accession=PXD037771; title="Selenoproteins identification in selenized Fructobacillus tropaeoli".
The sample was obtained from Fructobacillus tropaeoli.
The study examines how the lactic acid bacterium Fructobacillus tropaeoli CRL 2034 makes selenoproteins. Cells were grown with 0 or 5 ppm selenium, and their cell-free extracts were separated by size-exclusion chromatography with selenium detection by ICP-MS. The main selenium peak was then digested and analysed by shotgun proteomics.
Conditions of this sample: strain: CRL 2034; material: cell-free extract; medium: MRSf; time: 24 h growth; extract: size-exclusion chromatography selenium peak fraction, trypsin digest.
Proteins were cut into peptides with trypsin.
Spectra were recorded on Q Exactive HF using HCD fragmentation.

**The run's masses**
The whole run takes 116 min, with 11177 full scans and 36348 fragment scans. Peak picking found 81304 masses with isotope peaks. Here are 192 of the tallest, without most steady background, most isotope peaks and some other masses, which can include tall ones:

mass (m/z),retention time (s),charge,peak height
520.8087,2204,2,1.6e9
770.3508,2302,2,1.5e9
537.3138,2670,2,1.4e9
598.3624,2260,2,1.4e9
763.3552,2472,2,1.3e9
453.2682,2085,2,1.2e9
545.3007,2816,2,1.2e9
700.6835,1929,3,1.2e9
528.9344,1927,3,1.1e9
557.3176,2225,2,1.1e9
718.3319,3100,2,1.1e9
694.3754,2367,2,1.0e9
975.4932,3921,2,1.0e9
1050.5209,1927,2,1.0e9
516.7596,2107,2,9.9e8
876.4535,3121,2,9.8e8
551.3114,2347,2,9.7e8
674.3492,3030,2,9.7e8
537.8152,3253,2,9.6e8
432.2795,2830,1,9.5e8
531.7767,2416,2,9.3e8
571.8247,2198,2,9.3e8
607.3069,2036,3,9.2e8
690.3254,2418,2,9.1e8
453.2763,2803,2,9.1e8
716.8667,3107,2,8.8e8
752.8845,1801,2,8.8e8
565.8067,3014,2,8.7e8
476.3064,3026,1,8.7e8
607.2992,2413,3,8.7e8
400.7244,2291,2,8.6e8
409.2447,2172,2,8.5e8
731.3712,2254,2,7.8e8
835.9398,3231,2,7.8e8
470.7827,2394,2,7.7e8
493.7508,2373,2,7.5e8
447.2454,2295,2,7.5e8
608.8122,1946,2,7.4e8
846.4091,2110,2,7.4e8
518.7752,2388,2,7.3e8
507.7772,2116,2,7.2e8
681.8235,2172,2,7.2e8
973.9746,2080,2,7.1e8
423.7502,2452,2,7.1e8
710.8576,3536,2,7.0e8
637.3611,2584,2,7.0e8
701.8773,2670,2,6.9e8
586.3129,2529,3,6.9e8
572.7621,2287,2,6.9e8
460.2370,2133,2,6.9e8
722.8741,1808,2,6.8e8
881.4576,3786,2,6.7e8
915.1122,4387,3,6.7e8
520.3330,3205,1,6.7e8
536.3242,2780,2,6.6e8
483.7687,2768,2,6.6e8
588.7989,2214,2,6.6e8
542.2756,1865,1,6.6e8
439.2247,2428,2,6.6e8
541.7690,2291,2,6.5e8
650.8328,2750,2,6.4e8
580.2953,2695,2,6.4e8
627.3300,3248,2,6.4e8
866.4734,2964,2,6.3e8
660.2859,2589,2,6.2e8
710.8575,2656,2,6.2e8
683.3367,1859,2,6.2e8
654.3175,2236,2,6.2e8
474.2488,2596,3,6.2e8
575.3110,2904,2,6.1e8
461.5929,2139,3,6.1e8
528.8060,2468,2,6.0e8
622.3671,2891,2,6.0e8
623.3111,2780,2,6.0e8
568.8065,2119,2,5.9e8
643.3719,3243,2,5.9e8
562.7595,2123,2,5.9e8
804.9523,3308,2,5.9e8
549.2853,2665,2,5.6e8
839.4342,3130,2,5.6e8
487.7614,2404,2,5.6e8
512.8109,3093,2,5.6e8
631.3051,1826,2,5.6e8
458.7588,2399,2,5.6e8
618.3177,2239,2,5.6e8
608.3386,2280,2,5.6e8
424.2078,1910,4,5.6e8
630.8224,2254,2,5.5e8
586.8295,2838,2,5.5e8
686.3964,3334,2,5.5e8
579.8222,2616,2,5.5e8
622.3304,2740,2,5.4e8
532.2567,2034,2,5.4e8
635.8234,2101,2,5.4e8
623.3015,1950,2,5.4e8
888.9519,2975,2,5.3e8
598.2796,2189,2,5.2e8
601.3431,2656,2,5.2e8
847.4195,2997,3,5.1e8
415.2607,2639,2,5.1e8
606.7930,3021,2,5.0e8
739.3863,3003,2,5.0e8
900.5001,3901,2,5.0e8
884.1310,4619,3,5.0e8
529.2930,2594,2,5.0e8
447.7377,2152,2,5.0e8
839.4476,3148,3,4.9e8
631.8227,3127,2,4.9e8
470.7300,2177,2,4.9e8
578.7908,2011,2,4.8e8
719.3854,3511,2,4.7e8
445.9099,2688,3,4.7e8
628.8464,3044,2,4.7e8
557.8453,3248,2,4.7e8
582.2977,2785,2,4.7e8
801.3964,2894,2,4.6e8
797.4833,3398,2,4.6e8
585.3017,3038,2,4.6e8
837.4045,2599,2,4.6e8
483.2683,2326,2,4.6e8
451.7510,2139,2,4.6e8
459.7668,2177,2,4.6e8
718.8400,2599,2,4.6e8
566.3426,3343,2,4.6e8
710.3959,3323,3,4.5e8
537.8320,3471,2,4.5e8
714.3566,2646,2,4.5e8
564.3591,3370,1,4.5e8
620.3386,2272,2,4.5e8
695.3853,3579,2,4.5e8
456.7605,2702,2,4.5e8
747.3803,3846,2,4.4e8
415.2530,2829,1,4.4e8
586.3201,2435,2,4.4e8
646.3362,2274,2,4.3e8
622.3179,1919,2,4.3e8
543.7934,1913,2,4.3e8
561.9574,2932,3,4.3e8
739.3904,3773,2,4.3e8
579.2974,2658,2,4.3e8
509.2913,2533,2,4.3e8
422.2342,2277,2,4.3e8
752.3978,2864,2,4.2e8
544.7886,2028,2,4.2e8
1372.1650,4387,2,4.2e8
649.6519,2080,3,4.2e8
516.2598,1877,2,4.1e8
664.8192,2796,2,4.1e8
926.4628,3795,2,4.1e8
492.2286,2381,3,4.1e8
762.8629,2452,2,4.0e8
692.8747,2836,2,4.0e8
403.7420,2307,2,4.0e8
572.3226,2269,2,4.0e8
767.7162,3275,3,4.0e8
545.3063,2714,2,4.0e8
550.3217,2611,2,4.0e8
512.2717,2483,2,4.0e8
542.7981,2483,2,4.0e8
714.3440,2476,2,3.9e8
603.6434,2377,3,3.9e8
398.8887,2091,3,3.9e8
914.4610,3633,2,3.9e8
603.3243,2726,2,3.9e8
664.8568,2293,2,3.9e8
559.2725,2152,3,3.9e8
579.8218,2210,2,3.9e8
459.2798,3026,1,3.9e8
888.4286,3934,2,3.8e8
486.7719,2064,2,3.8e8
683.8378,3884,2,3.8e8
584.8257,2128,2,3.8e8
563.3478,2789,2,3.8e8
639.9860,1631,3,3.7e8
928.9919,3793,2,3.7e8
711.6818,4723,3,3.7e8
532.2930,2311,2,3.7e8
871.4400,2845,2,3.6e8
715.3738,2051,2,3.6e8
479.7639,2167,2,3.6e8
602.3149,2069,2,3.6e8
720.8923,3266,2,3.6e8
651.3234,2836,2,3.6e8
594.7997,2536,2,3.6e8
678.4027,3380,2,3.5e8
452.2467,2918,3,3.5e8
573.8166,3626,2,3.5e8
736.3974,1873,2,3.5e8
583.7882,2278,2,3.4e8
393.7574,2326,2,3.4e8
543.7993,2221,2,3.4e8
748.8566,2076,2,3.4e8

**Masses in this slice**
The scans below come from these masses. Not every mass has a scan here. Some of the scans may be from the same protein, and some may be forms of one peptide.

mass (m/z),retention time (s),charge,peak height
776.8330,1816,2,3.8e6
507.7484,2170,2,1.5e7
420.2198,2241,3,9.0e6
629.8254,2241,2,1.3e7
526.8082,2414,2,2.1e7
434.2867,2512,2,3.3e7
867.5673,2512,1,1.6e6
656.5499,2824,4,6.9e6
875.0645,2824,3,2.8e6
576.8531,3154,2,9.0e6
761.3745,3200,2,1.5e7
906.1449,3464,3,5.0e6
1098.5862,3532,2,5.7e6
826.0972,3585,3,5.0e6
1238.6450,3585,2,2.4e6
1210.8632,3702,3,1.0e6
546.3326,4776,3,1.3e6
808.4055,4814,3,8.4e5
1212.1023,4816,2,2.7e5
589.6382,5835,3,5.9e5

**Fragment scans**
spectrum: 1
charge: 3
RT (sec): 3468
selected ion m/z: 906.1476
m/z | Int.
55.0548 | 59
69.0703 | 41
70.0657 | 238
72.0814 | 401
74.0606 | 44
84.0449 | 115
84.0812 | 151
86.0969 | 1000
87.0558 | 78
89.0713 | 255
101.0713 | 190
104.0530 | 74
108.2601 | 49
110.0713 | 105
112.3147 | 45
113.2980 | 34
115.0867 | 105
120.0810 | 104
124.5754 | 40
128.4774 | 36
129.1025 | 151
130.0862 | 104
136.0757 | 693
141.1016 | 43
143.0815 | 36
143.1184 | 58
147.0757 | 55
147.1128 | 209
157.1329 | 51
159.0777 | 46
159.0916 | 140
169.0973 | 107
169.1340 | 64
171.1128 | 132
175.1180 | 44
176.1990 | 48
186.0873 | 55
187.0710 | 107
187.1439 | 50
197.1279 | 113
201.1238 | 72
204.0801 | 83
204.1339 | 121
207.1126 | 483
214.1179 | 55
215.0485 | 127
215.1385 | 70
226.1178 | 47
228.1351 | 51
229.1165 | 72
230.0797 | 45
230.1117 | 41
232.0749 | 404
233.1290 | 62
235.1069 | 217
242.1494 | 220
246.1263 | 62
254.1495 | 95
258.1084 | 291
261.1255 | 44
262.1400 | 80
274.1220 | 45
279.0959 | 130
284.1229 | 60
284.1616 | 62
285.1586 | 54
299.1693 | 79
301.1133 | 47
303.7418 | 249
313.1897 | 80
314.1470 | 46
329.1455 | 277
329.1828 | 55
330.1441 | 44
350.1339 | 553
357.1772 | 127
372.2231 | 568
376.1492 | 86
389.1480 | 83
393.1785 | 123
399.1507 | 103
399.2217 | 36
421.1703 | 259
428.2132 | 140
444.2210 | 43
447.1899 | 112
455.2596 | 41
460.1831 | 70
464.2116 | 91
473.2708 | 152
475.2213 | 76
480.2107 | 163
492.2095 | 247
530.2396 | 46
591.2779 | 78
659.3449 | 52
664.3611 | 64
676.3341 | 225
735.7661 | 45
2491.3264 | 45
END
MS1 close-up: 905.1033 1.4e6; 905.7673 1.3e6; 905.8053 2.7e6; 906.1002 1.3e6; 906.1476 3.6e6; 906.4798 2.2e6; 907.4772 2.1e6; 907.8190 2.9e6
Fragment matches: -
Candidates, best first: unidentified

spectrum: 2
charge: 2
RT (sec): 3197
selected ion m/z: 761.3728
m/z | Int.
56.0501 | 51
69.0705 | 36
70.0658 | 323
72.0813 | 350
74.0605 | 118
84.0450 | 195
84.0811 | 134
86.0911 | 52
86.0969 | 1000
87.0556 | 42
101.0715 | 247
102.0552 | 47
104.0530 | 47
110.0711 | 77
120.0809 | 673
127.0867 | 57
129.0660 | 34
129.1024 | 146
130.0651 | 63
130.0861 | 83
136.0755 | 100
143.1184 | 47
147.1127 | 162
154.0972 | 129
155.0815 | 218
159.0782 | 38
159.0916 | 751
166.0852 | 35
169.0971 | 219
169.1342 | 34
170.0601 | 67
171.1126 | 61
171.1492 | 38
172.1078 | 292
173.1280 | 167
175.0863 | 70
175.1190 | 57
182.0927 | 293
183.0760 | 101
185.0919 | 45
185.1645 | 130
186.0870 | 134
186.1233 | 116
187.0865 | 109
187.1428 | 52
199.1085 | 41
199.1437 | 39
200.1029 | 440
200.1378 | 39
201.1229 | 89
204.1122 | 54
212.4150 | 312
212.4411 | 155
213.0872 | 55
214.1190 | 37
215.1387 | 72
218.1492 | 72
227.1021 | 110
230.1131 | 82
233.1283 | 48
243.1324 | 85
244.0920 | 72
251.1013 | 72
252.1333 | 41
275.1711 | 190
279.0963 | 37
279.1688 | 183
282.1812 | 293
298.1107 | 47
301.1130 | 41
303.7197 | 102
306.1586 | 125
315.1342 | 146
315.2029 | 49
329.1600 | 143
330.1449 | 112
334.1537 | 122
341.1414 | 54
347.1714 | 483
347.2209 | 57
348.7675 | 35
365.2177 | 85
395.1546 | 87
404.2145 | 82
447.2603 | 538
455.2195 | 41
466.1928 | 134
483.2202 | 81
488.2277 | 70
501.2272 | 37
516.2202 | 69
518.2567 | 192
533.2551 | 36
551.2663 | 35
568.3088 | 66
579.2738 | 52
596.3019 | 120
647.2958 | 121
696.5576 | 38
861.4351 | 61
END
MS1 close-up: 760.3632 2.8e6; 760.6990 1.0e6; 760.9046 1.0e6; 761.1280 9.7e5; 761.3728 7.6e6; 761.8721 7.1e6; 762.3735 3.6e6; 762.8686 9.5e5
Fragment matches: 147.11 [y1 +K] | 218.15 [y2 +A] | 275.17 [y3 +G] | 404.21 [y4 +E] | 518.26 [y5 +N] | 647.30 [y6 +E] | 861.44 [y8 +TL] | 200.10 [b2 +QA] | 347.17 [b3 +F] | 533.26 [b4 +W] | 129.10 [y1-18] | 130.09 [y1-17] | 200.14 [y2-18] | 201.12 [y2-17] | 501.23 [y5-17] | 182.09 [b2-18] | 183.08 [b2-17] | 329.16 [b3-18] | 330.14 [b3-17] | 516.22 [b4-17] | 101.07 [a1] | 172.11 [a2] | 129.07 [GA internal] | 187.14 [TL-28 internal] | 215.14 [TL internal] | 230.11 [QT internal] | 243.13 [LE internal] | 244.09 [EN internal] | 301.11 [NEG internal] | 306.16 [FW-28 internal] | 334.15 [FW internal] | 74.06 [imm T] | 84.05 [imm E-18] | 84.08 [imm K-17] | 86.10 [imm L/I] | 87.06 [imm N] | 102.06 [imm E] | 120.08 [imm F] | 159.09 [imm W]
Candidates, best first:
#1 QAFWQTLENEGAK (prob. 99%)
Protein: ATPase component (DppD) (FTRO_0080150, A0A3F3H137)

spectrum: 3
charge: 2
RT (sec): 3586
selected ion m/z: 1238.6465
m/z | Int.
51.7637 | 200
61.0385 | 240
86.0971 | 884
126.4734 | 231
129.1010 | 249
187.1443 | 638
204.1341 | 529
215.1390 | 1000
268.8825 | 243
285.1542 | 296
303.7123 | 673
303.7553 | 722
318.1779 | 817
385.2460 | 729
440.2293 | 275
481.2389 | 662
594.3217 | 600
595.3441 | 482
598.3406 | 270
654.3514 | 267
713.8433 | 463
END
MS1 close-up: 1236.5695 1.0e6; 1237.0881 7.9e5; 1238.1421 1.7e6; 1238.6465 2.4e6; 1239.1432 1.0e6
Fragment matches: 204.13 [y2 +GK] | 318.18 [y3 +N] | 481.24 [y4 +Y] | 594.32 [y5 +L] | 215.14 [b2 +TL] | 385.25 [b4 +LG] | 129.10 [y1-18] | 595.34 [b6-17] | 187.14 [a2] | 285.15 [GLN internal] | 86.10 [imm L/I]
Candidates, best first:
#1 TLLGLNAQNAELGEESQILYNGK with an M+1 precursor (prob. 85%)
Protein: ATPase component (DppD) (FTRO_0080150, A0A3F3H137)

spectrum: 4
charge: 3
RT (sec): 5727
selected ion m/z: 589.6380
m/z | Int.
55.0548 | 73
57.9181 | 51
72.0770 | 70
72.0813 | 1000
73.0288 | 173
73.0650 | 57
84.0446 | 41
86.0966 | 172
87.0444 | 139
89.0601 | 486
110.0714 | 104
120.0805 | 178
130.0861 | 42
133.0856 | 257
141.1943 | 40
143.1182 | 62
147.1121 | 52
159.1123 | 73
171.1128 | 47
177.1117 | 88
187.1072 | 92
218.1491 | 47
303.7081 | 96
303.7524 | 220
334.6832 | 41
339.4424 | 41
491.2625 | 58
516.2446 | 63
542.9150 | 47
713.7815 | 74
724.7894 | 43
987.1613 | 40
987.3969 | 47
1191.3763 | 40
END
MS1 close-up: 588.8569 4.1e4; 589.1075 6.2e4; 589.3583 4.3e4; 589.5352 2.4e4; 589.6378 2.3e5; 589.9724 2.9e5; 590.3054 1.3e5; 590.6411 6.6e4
Fragment matches: -
Candidates, best first: none found

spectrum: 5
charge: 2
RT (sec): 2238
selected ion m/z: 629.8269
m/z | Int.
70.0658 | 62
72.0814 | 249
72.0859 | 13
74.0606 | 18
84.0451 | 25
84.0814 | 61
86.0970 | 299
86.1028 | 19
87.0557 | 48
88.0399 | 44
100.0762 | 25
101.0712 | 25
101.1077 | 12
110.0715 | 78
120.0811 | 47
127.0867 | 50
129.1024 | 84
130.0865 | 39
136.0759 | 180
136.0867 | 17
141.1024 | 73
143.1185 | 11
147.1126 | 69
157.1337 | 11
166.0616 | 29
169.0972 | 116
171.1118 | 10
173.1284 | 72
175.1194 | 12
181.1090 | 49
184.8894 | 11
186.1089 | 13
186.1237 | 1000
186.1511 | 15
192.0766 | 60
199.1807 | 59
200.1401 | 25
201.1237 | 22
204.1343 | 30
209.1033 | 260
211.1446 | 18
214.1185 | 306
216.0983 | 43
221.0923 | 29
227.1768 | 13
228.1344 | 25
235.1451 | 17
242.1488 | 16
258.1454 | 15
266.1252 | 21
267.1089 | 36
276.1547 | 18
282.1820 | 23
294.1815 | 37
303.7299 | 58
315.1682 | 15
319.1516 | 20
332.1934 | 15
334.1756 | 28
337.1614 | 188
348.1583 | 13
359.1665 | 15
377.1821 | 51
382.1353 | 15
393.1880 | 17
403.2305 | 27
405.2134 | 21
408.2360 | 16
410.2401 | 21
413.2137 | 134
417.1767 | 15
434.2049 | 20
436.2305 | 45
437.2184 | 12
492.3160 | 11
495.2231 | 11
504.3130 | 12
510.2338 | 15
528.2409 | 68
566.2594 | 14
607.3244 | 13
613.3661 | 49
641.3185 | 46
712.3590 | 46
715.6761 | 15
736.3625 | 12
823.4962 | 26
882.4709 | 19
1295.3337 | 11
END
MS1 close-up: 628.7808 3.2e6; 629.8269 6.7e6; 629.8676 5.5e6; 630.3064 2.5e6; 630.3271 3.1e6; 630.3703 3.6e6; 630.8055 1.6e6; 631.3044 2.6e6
Fragment matches: 147.11 [y1 +K] | 276.15 [y2 +E] | 413.21 [y3 +H] | 528.24 [y4 +D] | 641.32 [y5 +I] | 712.36 [y6 +A] | 882.47 [y8 +GL] | 214.12 [b2 +NV] | 377.18 [b3 +Y] | 434.20 [b4 +G] | 129.10 [y1-18] | 130.09 [y1-17] | 258.15 [y2-18] | 510.23 [y4-18] | 359.17 [b3-18] | 417.18 [b4-17] | 87.06 [a1] | 186.12 [a2] | 143.12 [GL-28 internal] | 171.11 [GL internal] | 221.09 [YG internal] | 242.15 [GLA internal] | 267.11 [HE internal] | 334.18 [YGL internal] | 382.14 [DHE internal] | 405.21 [YGLA internal] | 495.22 [IDHE internal] | 72.08 [imm V] | 84.05 [imm E-18] | 84.08 [imm K-17] | 86.10 [imm L/I] | 88.04 [imm D] | 101.11 [imm K] | 110.07 [imm H] | 136.08 [imm Y]
Candidates, best first:
#1 NVYGLAIDHEK (prob. 99%)
Protein: ATPase component (DppD) (FTRO_0080150, A0A3F3H137)
Probably mixed in: AHQVPLPLAQGK, 2+, precursor 629.87. Ions: 204.13 [y2] | 209.10 [b2] | 332.19 [y3] | 337.16 [b3] | 403.23 [y4] | 436.23 [b4] | 613.37 [y6]

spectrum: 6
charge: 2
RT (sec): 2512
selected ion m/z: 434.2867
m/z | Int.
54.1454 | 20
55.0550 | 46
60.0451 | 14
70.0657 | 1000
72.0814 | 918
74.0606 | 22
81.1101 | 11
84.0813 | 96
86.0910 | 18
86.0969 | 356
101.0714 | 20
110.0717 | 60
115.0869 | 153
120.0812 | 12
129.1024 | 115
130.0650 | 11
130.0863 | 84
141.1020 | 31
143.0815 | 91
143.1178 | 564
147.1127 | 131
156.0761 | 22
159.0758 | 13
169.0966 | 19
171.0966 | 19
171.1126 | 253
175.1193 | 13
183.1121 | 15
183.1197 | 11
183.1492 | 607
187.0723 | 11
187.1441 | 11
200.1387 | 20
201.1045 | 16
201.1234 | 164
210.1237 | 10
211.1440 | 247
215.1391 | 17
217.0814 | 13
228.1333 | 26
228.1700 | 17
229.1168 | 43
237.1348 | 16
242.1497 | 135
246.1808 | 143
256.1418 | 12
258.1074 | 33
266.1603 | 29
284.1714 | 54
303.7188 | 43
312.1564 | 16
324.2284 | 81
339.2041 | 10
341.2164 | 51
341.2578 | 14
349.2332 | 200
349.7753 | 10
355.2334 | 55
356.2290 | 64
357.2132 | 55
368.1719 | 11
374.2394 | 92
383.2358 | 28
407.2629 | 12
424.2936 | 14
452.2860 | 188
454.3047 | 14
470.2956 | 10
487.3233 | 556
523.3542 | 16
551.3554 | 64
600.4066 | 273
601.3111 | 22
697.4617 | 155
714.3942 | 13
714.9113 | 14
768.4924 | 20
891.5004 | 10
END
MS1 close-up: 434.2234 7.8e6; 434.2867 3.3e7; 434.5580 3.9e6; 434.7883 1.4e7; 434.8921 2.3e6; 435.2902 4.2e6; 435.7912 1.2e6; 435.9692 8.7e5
Fragment matches: 147.11 [y1 +K] | 246.18 [y2 +V] | 374.24 [y3 +Q] | 487.32 [y4 +L] | 600.41 [y5 +I] | 697.46 [y6 +P] | 349.23 [y6^2] | 768.49 [y7 +A] | 171.11 [b2 +VA] | 129.10 [y1-18] | 130.09 [y1-17] | 228.17 [y2-18] | 356.23 [y3-18] | 357.21 [y3-17] | 470.30 [y4-17] | 143.12 [a2] | 141.10 [AP-28 internal] | 169.10 [AP internal] | 183.15 [PI-28 internal] | 200.14 [QV-28 internal] | 211.14 [PI internal] | 228.13 [QV internal] | 242.15 [LQ internal] | 324.23 [PIL internal] | 341.22 [LQV internal] | 355.23 [ILQ internal] | 452.29 [PILQ internal] | 454.30 [ILQV internal] | 551.36 [PILQV internal] | 70.07 [imm P] | 72.08 [imm V] | 84.08 [imm K-17] | 86.10 [imm L/I] | 101.07 [imm Q]
Candidates, best first:
#1 VAPILQVK (prob. 99%)
Protein: ATPase component (DppD) (FTRO_0080150, A0A3F3H137)

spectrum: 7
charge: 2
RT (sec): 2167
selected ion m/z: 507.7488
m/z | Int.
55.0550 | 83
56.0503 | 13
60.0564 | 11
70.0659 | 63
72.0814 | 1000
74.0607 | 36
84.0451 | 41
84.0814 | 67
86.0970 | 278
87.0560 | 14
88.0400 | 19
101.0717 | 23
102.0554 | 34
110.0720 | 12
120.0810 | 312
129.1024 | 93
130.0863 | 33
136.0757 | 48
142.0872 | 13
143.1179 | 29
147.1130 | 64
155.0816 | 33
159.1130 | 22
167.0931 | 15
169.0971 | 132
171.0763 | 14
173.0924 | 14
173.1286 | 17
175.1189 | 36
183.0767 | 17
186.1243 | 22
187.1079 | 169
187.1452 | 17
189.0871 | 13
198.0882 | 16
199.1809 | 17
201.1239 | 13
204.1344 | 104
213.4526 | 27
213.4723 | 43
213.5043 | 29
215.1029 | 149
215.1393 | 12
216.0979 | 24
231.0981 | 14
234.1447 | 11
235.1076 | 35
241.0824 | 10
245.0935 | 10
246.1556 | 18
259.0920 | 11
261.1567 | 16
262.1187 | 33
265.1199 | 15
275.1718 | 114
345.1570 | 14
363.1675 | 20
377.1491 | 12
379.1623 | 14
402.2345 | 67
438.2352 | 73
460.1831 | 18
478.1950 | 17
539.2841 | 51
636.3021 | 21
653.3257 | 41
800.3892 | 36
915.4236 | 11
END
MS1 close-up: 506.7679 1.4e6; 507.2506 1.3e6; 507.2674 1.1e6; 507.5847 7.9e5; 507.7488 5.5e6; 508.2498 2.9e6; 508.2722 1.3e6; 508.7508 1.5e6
Fragment matches: 147.11 [y1 +K] | 204.13 [y2 +G] | 275.17 [y3 +A] | 438.24 [y4 +Y] | 539.28 [y5 +T] | 653.33 [y6 +N] | 800.39 [y7 +F] | 915.42 [y8 +D] | 215.10 [b2 +VD] | 129.10 [y1-18] | 130.09 [y1-17] | 186.12 [y2-18] | 636.30 [y6-17] | 187.11 [a2] | 198.09 [NT-18 internal] | 216.10 [NT internal] | 235.11 [YA internal] | 262.12 [FN internal] | 265.12 [TY internal] | 345.16 [FNT-18 internal] | 363.17 [FNT internal] | 377.15 [DFN internal] | 379.16 [NTY internal] | 478.20 [DFNT internal] | 72.08 [imm V] | 74.06 [imm T] | 84.08 [imm K-17] | 87.06 [imm N] | 88.04 [imm D] | 120.08 [imm F] | 136.08 [imm Y]
Candidates, best first:
#1 VDFNTYAGK (prob. 99%)
Protein: ATPase component (DppD) (FTRO_0080150, A0A3F3H137)

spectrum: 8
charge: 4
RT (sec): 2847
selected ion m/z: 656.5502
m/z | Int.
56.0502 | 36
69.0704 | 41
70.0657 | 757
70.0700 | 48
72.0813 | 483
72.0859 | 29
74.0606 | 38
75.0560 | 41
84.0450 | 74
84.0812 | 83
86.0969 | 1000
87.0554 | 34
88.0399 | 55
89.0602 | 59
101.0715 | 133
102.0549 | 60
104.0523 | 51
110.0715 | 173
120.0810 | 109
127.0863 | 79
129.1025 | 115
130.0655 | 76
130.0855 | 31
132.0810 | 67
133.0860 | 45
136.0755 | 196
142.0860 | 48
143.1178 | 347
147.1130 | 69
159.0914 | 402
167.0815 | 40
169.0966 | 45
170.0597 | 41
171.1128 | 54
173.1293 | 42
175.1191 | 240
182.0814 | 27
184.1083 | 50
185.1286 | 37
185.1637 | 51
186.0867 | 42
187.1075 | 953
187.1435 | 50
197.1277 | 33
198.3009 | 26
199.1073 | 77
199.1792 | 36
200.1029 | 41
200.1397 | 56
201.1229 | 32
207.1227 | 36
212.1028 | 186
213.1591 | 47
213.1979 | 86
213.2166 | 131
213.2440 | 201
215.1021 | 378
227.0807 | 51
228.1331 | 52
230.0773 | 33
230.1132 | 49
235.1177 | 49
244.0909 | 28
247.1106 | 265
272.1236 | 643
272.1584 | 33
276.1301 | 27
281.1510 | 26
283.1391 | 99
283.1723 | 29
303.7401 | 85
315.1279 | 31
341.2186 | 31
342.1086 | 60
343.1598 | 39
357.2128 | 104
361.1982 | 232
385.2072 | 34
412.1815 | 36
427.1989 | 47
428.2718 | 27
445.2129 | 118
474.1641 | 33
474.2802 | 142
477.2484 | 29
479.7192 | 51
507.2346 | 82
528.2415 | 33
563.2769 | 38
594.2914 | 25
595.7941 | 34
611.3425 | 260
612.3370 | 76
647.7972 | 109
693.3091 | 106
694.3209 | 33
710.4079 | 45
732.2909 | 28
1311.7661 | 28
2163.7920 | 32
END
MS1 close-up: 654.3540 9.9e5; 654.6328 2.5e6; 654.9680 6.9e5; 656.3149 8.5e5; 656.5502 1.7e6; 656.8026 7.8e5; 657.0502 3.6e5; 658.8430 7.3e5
Fragment matches: 175.12 [y1 +R] | 507.23 [y5] | 693.31 [y6 +W] | 479.72 [y8^2 +HQ] | 528.24 [y9^2 +P] | 215.10 [b2 +DV] | 272.12 [b3 +G] | 385.21 [b4 +I] | 88.04 [a1] | 187.11 [a2] | 357.21 [a4] | 143.12 [GI-28 internal] | 171.11 [GI internal] | 184.11 [PN-28 internal] | 186.09 [NA internal] | 200.14 [IN-28 internal] | 207.12 [PH-28 internal] | 212.10 [PN internal] | 228.13 [IN internal] | 230.08 [ND internal] | 235.12 [PH internal] | 283.14 [PNA internal] | 315.13 [NAE internal] | 343.16 [IND internal] | 412.18 [PNAE internal] | 70.07 [imm P] | 72.08 [imm V] | 84.05 [imm E-18] | 86.10 [imm L/I] | 87.06 [imm N] | 101.07 [imm Q] | 102.05 [imm E] | 104.05 [imm M] | 110.07 [imm H] | 136.08 [imm Y] | 159.09 [imm W]
Candidates, best first:
#1 DVGIPNAEEHINDYPHQWSGGMR with an M+1 precursor (prob. 85%)
Protein: ATPase component (DppD) (FTRO_0080150, A0A3F3H137)

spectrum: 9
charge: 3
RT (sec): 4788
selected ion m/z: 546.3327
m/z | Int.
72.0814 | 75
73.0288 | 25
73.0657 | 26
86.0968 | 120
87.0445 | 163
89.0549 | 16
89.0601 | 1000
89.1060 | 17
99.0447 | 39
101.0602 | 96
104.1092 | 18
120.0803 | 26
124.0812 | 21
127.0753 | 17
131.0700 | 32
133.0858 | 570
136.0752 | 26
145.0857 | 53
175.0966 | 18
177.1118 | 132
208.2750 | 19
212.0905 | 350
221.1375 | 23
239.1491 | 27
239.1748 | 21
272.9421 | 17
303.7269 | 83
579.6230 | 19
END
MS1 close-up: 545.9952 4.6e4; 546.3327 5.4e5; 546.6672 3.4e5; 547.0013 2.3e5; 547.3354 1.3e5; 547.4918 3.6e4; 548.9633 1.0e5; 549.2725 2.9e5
Fragment matches: -
Candidates, best first: no reliable match

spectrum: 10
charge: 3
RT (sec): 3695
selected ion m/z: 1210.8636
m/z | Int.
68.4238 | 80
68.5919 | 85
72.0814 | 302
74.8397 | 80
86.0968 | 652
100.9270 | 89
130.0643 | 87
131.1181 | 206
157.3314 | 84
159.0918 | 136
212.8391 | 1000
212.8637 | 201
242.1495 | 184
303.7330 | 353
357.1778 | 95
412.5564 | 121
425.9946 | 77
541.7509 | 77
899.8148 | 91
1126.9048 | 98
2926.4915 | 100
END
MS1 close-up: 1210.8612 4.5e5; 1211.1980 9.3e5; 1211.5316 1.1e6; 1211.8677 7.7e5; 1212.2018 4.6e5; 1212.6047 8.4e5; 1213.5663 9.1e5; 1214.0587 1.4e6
Fragment matches: -
Candidates, best first: unidentified

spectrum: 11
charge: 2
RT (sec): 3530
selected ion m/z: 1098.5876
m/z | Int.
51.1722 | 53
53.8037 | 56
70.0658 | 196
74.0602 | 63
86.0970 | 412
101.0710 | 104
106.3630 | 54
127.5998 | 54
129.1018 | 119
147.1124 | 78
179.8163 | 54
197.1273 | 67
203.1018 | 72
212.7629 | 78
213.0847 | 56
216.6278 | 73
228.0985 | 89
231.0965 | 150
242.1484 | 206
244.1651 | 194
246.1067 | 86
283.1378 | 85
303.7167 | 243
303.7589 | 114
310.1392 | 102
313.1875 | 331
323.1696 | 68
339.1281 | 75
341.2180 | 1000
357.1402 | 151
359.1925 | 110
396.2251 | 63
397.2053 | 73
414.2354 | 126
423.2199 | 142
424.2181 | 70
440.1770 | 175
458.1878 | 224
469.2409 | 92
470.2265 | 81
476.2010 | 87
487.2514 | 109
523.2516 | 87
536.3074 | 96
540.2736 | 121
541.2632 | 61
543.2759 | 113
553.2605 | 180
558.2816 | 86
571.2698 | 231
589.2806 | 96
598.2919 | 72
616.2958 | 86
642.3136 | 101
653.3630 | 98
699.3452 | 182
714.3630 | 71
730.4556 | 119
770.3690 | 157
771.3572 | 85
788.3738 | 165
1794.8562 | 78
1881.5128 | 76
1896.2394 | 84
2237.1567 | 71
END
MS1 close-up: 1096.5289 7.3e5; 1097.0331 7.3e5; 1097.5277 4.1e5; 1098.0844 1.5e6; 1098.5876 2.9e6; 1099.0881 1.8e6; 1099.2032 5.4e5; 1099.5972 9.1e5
Fragment matches: 147.11 [y1 +K] | 244.17 [y2 +P] | 341.22 [y3 +P] | 730.46 [y6 +LLY] | 231.10 [b2 +TE] | 476.20 [b5 +SGT] | 589.28 [b6 +L] | 788.37 [b8 +QA] | 129.10 [y1-18] | 487.25 [y4-17] | 213.08 [b2-18] | 357.14 [b4-18] | 458.19 [b5-18] | 571.27 [b6-18] | 770.37 [b8-18] | 771.36 [b8-17] | 74.06 [a1] | 203.10 [a2] | 228.10 [SGT-18 internal] | 242.15 [LQ internal] | 246.11 [SGT internal] | 310.14 [PPD internal] | 313.19 [LQA internal] | 359.19 [SGTL internal] | 414.24 [TLQA internal] | 423.22 [PPDL internal] | 536.31 [PPDLL internal] | 70.07 [imm P] | 86.10 [imm L/I] | 101.07 [imm Q]
Candidates, best first:
#1 TESGTLQAIPGTPPDLLYPPK with an M+1 precursor (prob. 90%)
Protein: ATPase component (DppD) (FTRO_0080150, A0A3F3H137)

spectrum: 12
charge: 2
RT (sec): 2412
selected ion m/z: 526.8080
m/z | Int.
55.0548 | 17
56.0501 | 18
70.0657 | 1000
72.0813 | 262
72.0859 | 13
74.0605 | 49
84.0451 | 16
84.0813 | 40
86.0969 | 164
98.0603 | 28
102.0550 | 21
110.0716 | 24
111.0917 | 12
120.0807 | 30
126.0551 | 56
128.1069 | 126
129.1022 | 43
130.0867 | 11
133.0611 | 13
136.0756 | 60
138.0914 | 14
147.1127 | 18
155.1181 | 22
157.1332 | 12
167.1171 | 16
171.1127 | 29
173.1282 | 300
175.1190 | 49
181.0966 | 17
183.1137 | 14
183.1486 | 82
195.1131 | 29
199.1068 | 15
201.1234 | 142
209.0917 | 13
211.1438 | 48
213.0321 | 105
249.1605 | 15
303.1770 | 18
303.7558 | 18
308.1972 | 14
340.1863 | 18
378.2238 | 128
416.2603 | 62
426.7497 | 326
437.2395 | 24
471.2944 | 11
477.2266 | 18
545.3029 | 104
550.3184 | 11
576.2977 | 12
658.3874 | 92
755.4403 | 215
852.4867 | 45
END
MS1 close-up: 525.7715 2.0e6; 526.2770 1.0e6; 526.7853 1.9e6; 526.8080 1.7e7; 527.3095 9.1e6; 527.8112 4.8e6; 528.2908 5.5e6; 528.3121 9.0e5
Fragment matches: 175.12 [y1 +R] | 303.18 [y2 +Q] | 416.26 [y3 +I] | 545.30 [y4 +E] | 658.39 [y5 +L] | 755.44 [y6 +P] | 378.22 [y6^2] | 852.49 [y7 +P] | 426.75 [y7^2] | 201.12 [b2 +VT] | 183.11 [b2-18] | 173.13 [a2] | 167.12 [PP-28 internal] | 171.11 [TP-28 internal] | 181.10 [TP-18 internal] | 183.15 [PL-28 internal] | 195.11 [PP internal] | 199.11 [TP internal] | 211.14 [PL internal] | 308.20 [PPL internal] | 340.19 [PLE internal] | 437.24 [PPLE internal] | 70.07 [imm P] | 72.08 [imm V] | 74.06 [imm T] | 84.05 [imm E-18] | 86.10 [imm L/I] | 102.06 [imm E]
Candidates, best first:
#1 VTPPLEIQR (prob. 99%)
Protein: ATPase component (DppD) (FTRO_0080150, A0A3F3H137)

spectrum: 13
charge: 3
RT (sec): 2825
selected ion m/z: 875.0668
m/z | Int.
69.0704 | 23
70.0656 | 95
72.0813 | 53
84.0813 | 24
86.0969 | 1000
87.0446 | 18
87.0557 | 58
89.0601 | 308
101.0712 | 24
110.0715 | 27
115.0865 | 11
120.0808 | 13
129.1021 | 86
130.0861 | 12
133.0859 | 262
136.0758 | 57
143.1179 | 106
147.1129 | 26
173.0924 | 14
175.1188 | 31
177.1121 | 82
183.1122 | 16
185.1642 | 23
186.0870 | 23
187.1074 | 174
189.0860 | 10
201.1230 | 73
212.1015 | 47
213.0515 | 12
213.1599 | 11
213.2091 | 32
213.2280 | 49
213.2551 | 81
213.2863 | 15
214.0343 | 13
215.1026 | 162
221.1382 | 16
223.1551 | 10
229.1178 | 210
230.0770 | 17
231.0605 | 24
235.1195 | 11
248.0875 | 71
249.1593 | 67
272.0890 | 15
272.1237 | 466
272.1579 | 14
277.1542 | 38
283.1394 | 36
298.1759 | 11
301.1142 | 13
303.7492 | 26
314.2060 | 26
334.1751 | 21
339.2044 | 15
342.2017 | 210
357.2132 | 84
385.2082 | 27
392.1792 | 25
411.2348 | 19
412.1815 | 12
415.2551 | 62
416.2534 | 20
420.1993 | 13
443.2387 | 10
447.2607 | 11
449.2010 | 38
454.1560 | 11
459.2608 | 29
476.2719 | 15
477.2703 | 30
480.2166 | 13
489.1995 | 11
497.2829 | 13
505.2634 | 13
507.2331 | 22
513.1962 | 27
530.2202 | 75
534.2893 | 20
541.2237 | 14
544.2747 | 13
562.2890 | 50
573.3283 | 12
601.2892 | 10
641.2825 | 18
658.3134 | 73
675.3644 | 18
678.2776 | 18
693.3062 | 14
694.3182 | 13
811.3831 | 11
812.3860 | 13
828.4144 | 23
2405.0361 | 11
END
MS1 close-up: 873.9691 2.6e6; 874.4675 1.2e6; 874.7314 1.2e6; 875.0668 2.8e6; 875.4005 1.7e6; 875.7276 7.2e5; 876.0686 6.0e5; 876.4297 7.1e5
Fragment matches: 175.12 [y1 +R] | 420.20 [y4 +GGM] | 507.23 [y5 +S] | 693.31 [y6 +W] | 215.10 [b2 +DV] | 272.12 [b3 +G] | 385.21 [b4 +I] | 187.11 [a2] | 357.21 [a4] | 186.09 [NA internal] | 212.10 [PN internal] | 230.08 [ND internal] | 235.12 [PH internal] | 283.14 [PNA internal] | 412.18 [PNAE internal] | 480.22 [HIND internal] | 541.22 [PNAEE internal] | 70.07 [imm P] | 72.08 [imm V] | 86.10 [imm L/I] | 87.06 [imm N] | 101.07 [imm Q] | 110.07 [imm H] | 136.08 [imm Y]
Candidates, best first:
#1 DVGIPNAEEHINDYPHQWSGGMR with an M+1 precursor (prob. 70%)
Protein: ATPase component (DppD) (FTRO_0080150, A0A3F3H137), if the peptide is right

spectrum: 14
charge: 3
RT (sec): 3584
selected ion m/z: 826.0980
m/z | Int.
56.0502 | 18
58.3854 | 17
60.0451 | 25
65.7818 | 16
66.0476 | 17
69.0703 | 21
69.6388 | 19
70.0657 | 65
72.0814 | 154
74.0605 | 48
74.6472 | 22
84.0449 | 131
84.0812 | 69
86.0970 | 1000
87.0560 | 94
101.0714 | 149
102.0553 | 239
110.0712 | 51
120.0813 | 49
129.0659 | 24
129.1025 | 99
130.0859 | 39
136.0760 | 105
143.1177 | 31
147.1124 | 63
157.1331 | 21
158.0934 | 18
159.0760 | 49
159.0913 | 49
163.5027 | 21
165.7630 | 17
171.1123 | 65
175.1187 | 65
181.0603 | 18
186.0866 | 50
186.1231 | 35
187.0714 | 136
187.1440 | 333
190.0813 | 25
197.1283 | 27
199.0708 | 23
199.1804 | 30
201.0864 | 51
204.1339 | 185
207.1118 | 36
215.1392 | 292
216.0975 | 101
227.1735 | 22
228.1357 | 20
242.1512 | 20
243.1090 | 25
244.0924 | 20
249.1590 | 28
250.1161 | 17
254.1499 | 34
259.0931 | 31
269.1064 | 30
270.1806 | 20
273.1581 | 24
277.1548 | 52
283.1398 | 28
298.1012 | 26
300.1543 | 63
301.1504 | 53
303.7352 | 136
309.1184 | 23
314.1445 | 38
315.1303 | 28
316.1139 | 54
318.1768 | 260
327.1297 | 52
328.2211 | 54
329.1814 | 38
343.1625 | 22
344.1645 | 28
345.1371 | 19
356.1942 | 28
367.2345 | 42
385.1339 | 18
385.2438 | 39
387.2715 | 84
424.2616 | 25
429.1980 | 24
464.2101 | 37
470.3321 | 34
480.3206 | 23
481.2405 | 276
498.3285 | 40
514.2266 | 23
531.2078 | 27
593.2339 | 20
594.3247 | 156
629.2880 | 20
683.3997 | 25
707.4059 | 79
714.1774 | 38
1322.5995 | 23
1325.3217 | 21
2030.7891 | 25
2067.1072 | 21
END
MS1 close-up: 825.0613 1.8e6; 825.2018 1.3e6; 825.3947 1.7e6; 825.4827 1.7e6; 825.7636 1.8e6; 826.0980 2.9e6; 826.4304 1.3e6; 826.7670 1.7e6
Fragment matches: 147.11 [y1 +K] | 74.06 [y1^2] | 204.13 [y2 +G] | 318.18 [y3 +N] | 481.24 [y4 +Y] | 594.32 [y5 +L] | 707.41 [y6 +I] | 215.14 [b2 +TL] | 328.22 [b3 +L] | 385.24 [b4 +G] | 498.33 [b5 +L] | 129.10 [y1-18] | 130.09 [y1-17] | 186.12 [y2-18] | 301.15 [y3-17] | 464.21 [y4-17] | 197.13 [b2-18] | 367.23 [b4-18] | 480.32 [b5-18] | 187.14 [a2] | 470.33 [a5] | 143.12 [LG-28 internal] | 158.09 [NA-28 internal] | 159.08 [GE-28 internal] | 171.11 [LG internal] | 186.09 [NA internal] | 187.07 [GE internal] | 199.18 [LL-28 internal] | 201.09 [AE internal] | 216.10 [SQ internal] | 227.17 [LL internal] | 228.14 [LN internal] | 242.15 [QI internal] | 243.11 [QN internal] | 249.16 [LY-28 internal] | 259.09 [EE internal] | 277.15 [LY internal] | 298.10 [GEE-18 internal] | 300.15 [ELG internal] | 314.14 [NAQ internal] | 315.13 [NAE internal] | 316.11 [GEE internal] | 327.13 [ESQ-18 internal] | 329.18 [SQI internal] | 345.14 [ESQ internal] | 356.19 [GLNA internal] | 429.20 [ELGE internal] | 60.05 [imm S] | 84.04 [imm E-18] | 84.08 [imm K-17] | 86.10 [imm L/I] | 87.06 [imm N] | 101.07 [imm Q] | 102.06 [imm E] | 136.08 [imm Y]
Candidates, best first:
#1 TLLGLNAQNAELGEESQILYNGK with an M+1 precursor (prob. 98%)
Protein: ATPase component (DppD) (FTRO_0080150, A0A3F3H137)

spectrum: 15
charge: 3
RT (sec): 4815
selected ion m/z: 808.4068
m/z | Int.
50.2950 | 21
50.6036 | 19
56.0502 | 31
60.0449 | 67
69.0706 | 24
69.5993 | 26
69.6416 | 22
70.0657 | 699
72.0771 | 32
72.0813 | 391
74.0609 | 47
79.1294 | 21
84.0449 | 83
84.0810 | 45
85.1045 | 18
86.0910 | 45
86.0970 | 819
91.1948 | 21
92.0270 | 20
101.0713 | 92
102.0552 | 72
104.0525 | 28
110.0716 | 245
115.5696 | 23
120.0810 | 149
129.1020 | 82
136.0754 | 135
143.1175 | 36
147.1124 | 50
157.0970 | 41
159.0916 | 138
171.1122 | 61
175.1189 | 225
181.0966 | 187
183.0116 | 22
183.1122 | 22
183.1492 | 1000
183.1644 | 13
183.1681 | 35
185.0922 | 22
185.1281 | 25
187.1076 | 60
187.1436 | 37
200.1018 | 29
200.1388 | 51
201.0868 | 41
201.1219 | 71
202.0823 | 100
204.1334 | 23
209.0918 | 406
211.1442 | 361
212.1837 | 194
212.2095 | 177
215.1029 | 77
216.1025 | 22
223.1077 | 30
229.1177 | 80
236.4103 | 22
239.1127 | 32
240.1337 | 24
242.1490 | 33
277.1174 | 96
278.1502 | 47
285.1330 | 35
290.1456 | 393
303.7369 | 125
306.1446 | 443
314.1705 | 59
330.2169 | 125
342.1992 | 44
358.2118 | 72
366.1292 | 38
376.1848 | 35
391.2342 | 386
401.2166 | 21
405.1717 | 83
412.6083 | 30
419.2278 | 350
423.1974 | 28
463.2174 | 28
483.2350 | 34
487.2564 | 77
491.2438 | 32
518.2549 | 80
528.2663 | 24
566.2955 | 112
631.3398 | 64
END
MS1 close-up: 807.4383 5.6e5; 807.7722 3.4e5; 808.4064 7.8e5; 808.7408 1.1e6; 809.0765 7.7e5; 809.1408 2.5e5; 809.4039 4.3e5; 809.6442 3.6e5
Fragment matches: 175.12 [y1 +R] | 290.15 [y2 +D] | 405.17 [y3 +D] | 518.25 [y4 +L] | 631.34 [y5 +L] | 209.09 [b2 +(pyro)-QP] | 306.14 [b3 +P] | 419.23 [b4 +L] | 566.30 [b5 +F] | 401.22 [b4-18] | 84.04 [a1] | 181.10 [a2] | 278.15 [a3] | 391.23 [a4] | 157.10 [SP-28 internal] | 183.15 [PL-28 internal] | 185.09 [SP internal] | 187.11 [VS internal] | 201.12 [EV-28 internal] | 211.14 [PL internal] | 229.12 [EV internal] | 239.11 [TH internal] | 277.12 [FE internal] | 285.13 [HF internal] | 342.20 [LLD internal] | 358.21 [PLF internal] | 376.18 [FEV internal] | 423.20 [SPTH internal] | 463.22 [FEVS internal] | 483.24 [PTHF internal] | 487.26 [PLFE internal] | 60.04 [imm S] | 70.07 [imm P] | 72.08 [imm V] | 74.06 [imm T] | 86.10 [imm L/I] | 101.07 [imm Q] | 102.06 [imm E] | 110.07 [imm H] | 120.08 [imm F] | 159.09 [imm W]
Candidates, best first:
#1 (pyro)-QPPLFEVSPTHFAATWLLDDR (prob. 90%)
Protein: ATPase component (DppD) (FTRO_0080150, A0A3F3H137)

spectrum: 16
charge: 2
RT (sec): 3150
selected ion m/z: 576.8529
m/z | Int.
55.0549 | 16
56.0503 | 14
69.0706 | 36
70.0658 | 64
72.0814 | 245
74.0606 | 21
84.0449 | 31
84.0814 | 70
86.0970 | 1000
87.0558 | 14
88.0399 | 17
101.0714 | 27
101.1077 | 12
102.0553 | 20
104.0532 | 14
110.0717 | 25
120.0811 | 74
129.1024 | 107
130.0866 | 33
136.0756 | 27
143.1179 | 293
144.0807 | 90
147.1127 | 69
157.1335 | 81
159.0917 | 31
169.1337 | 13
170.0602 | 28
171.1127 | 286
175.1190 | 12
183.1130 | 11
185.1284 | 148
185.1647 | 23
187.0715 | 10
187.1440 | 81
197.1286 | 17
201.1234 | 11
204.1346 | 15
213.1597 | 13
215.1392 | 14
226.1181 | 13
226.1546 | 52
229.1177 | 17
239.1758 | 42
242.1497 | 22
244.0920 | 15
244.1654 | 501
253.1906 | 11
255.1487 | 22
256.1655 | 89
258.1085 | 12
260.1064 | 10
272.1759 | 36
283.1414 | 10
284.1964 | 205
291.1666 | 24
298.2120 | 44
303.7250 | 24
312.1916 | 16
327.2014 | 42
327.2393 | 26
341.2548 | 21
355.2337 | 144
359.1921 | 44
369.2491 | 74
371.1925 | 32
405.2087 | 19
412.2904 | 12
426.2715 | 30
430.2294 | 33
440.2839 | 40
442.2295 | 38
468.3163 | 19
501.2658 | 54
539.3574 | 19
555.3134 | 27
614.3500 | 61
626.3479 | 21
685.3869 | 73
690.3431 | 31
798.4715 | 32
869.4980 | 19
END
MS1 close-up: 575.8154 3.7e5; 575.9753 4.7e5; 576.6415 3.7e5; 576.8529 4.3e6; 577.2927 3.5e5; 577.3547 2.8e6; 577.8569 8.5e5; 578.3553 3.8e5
Fragment matches: 147.11 [y1 +K] | 244.17 [y2 +P] | 359.19 [y3 +D] | 430.23 [y4 +A] | 501.27 [y5 +A] | 614.35 [y6 +L] | 685.39 [y7 +A] | 798.47 [y8 +I] | 171.11 [b2 +AV] | 284.20 [b3 +I] | 355.23 [b4 +A] | 468.32 [b5 +I] | 539.36 [b6 +A] | 129.10 [y1-18] | 130.09 [y1-17] | 226.15 [y2-18] | 143.12 [a2] | 327.24 [a4] | 157.13 [IA-28 internal] | 185.13 [IA internal] | 185.16 [VI-28 internal] | 187.07 [AD internal] | 213.16 [VI internal] | 256.17 [AIA internal] | 258.11 [AAD internal] | 298.21 [IAI internal] | 327.20 [ALAA internal] | 369.25 [IAIA internal] | 371.19 [LAAD internal] | 70.07 [imm P] | 72.08 [imm V] | 84.08 [imm K-17] | 86.10 [imm L/I] | 88.04 [imm D] | 101.11 [imm K]
Candidates, best first:
#1 AVIAIALAADPK (prob. 99%)
Protein: ATPase component (DppD) (FTRO_0080150, A0A3F3H137)

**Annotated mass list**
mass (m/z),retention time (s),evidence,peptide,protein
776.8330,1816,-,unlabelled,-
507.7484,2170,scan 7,VDFNTYAGK,ATPase component (DppD) (A0A3F3H137)
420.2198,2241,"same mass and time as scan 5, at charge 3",NVYGLAIDHEK,ATPase component (DppD) (A0A3F3H137)
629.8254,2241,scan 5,NVYGLAIDHEK,ATPase component (DppD) (A0A3F3H137)
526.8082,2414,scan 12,VTPPLEIQR,ATPase component (DppD) (A0A3F3H137)
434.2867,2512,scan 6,VAPILQVK,ATPase component (DppD) (A0A3F3H137)
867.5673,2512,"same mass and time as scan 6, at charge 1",VAPILQVK,ATPase component (DppD) (A0A3F3H137)
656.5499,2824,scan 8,DVGIPNAEEHINDYPHQWSGGMR with an M+1 precursor,ATPase component (DppD) (A0A3F3H137)
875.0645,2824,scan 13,DVGIPNAEEHINDYPHQWSGGMR with an M+1 precursor (uncertain),"ATPase component (DppD) (A0A3F3H137), if the peptide is right"
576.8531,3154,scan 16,AVIAIALAADPK,ATPase component (DppD) (A0A3F3H137)
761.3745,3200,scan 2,QAFWQTLENEGAK,ATPase component (DppD) (A0A3F3H137)
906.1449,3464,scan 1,unlabelled,-
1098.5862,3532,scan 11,TESGTLQAIPGTPPDLLYPPK with an M+1 precursor,ATPase component (DppD) (A0A3F3H137)
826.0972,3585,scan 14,TLLGLNAQNAELGEESQILYNGK with an M+1 precursor,ATPase component (DppD) (A0A3F3H137)
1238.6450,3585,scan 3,TLLGLNAQNAELGEESQILYNGK with an M+1 precursor,ATPase component (DppD) (A0A3F3H137)
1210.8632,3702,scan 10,unlabelled,-
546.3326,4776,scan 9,unlabelled,-
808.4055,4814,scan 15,(pyro)-QPPLFEVSPTHFAATWLLDDR,ATPase component (DppD) (A0A3F3H137)
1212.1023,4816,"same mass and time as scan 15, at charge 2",(pyro)-QPPLFEVSPTHFAATWLLDDR,ATPase component (DppD) (A0A3F3H137)
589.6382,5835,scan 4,unlabelled,-

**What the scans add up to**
- Scans 2, 3, 5, 6, 7, 8, 11, 12, 14, 15 and 16: 10 peptides of ATPase component (DppD) (FTRO_0080150, A0A3F3H137). These scans cover residues 2-9, 13-21, 54-76, 140-162, 165-176, 265-285, 293-324, 328-336 and 338-350 of its 350 residues. Scan 13 may belong here too.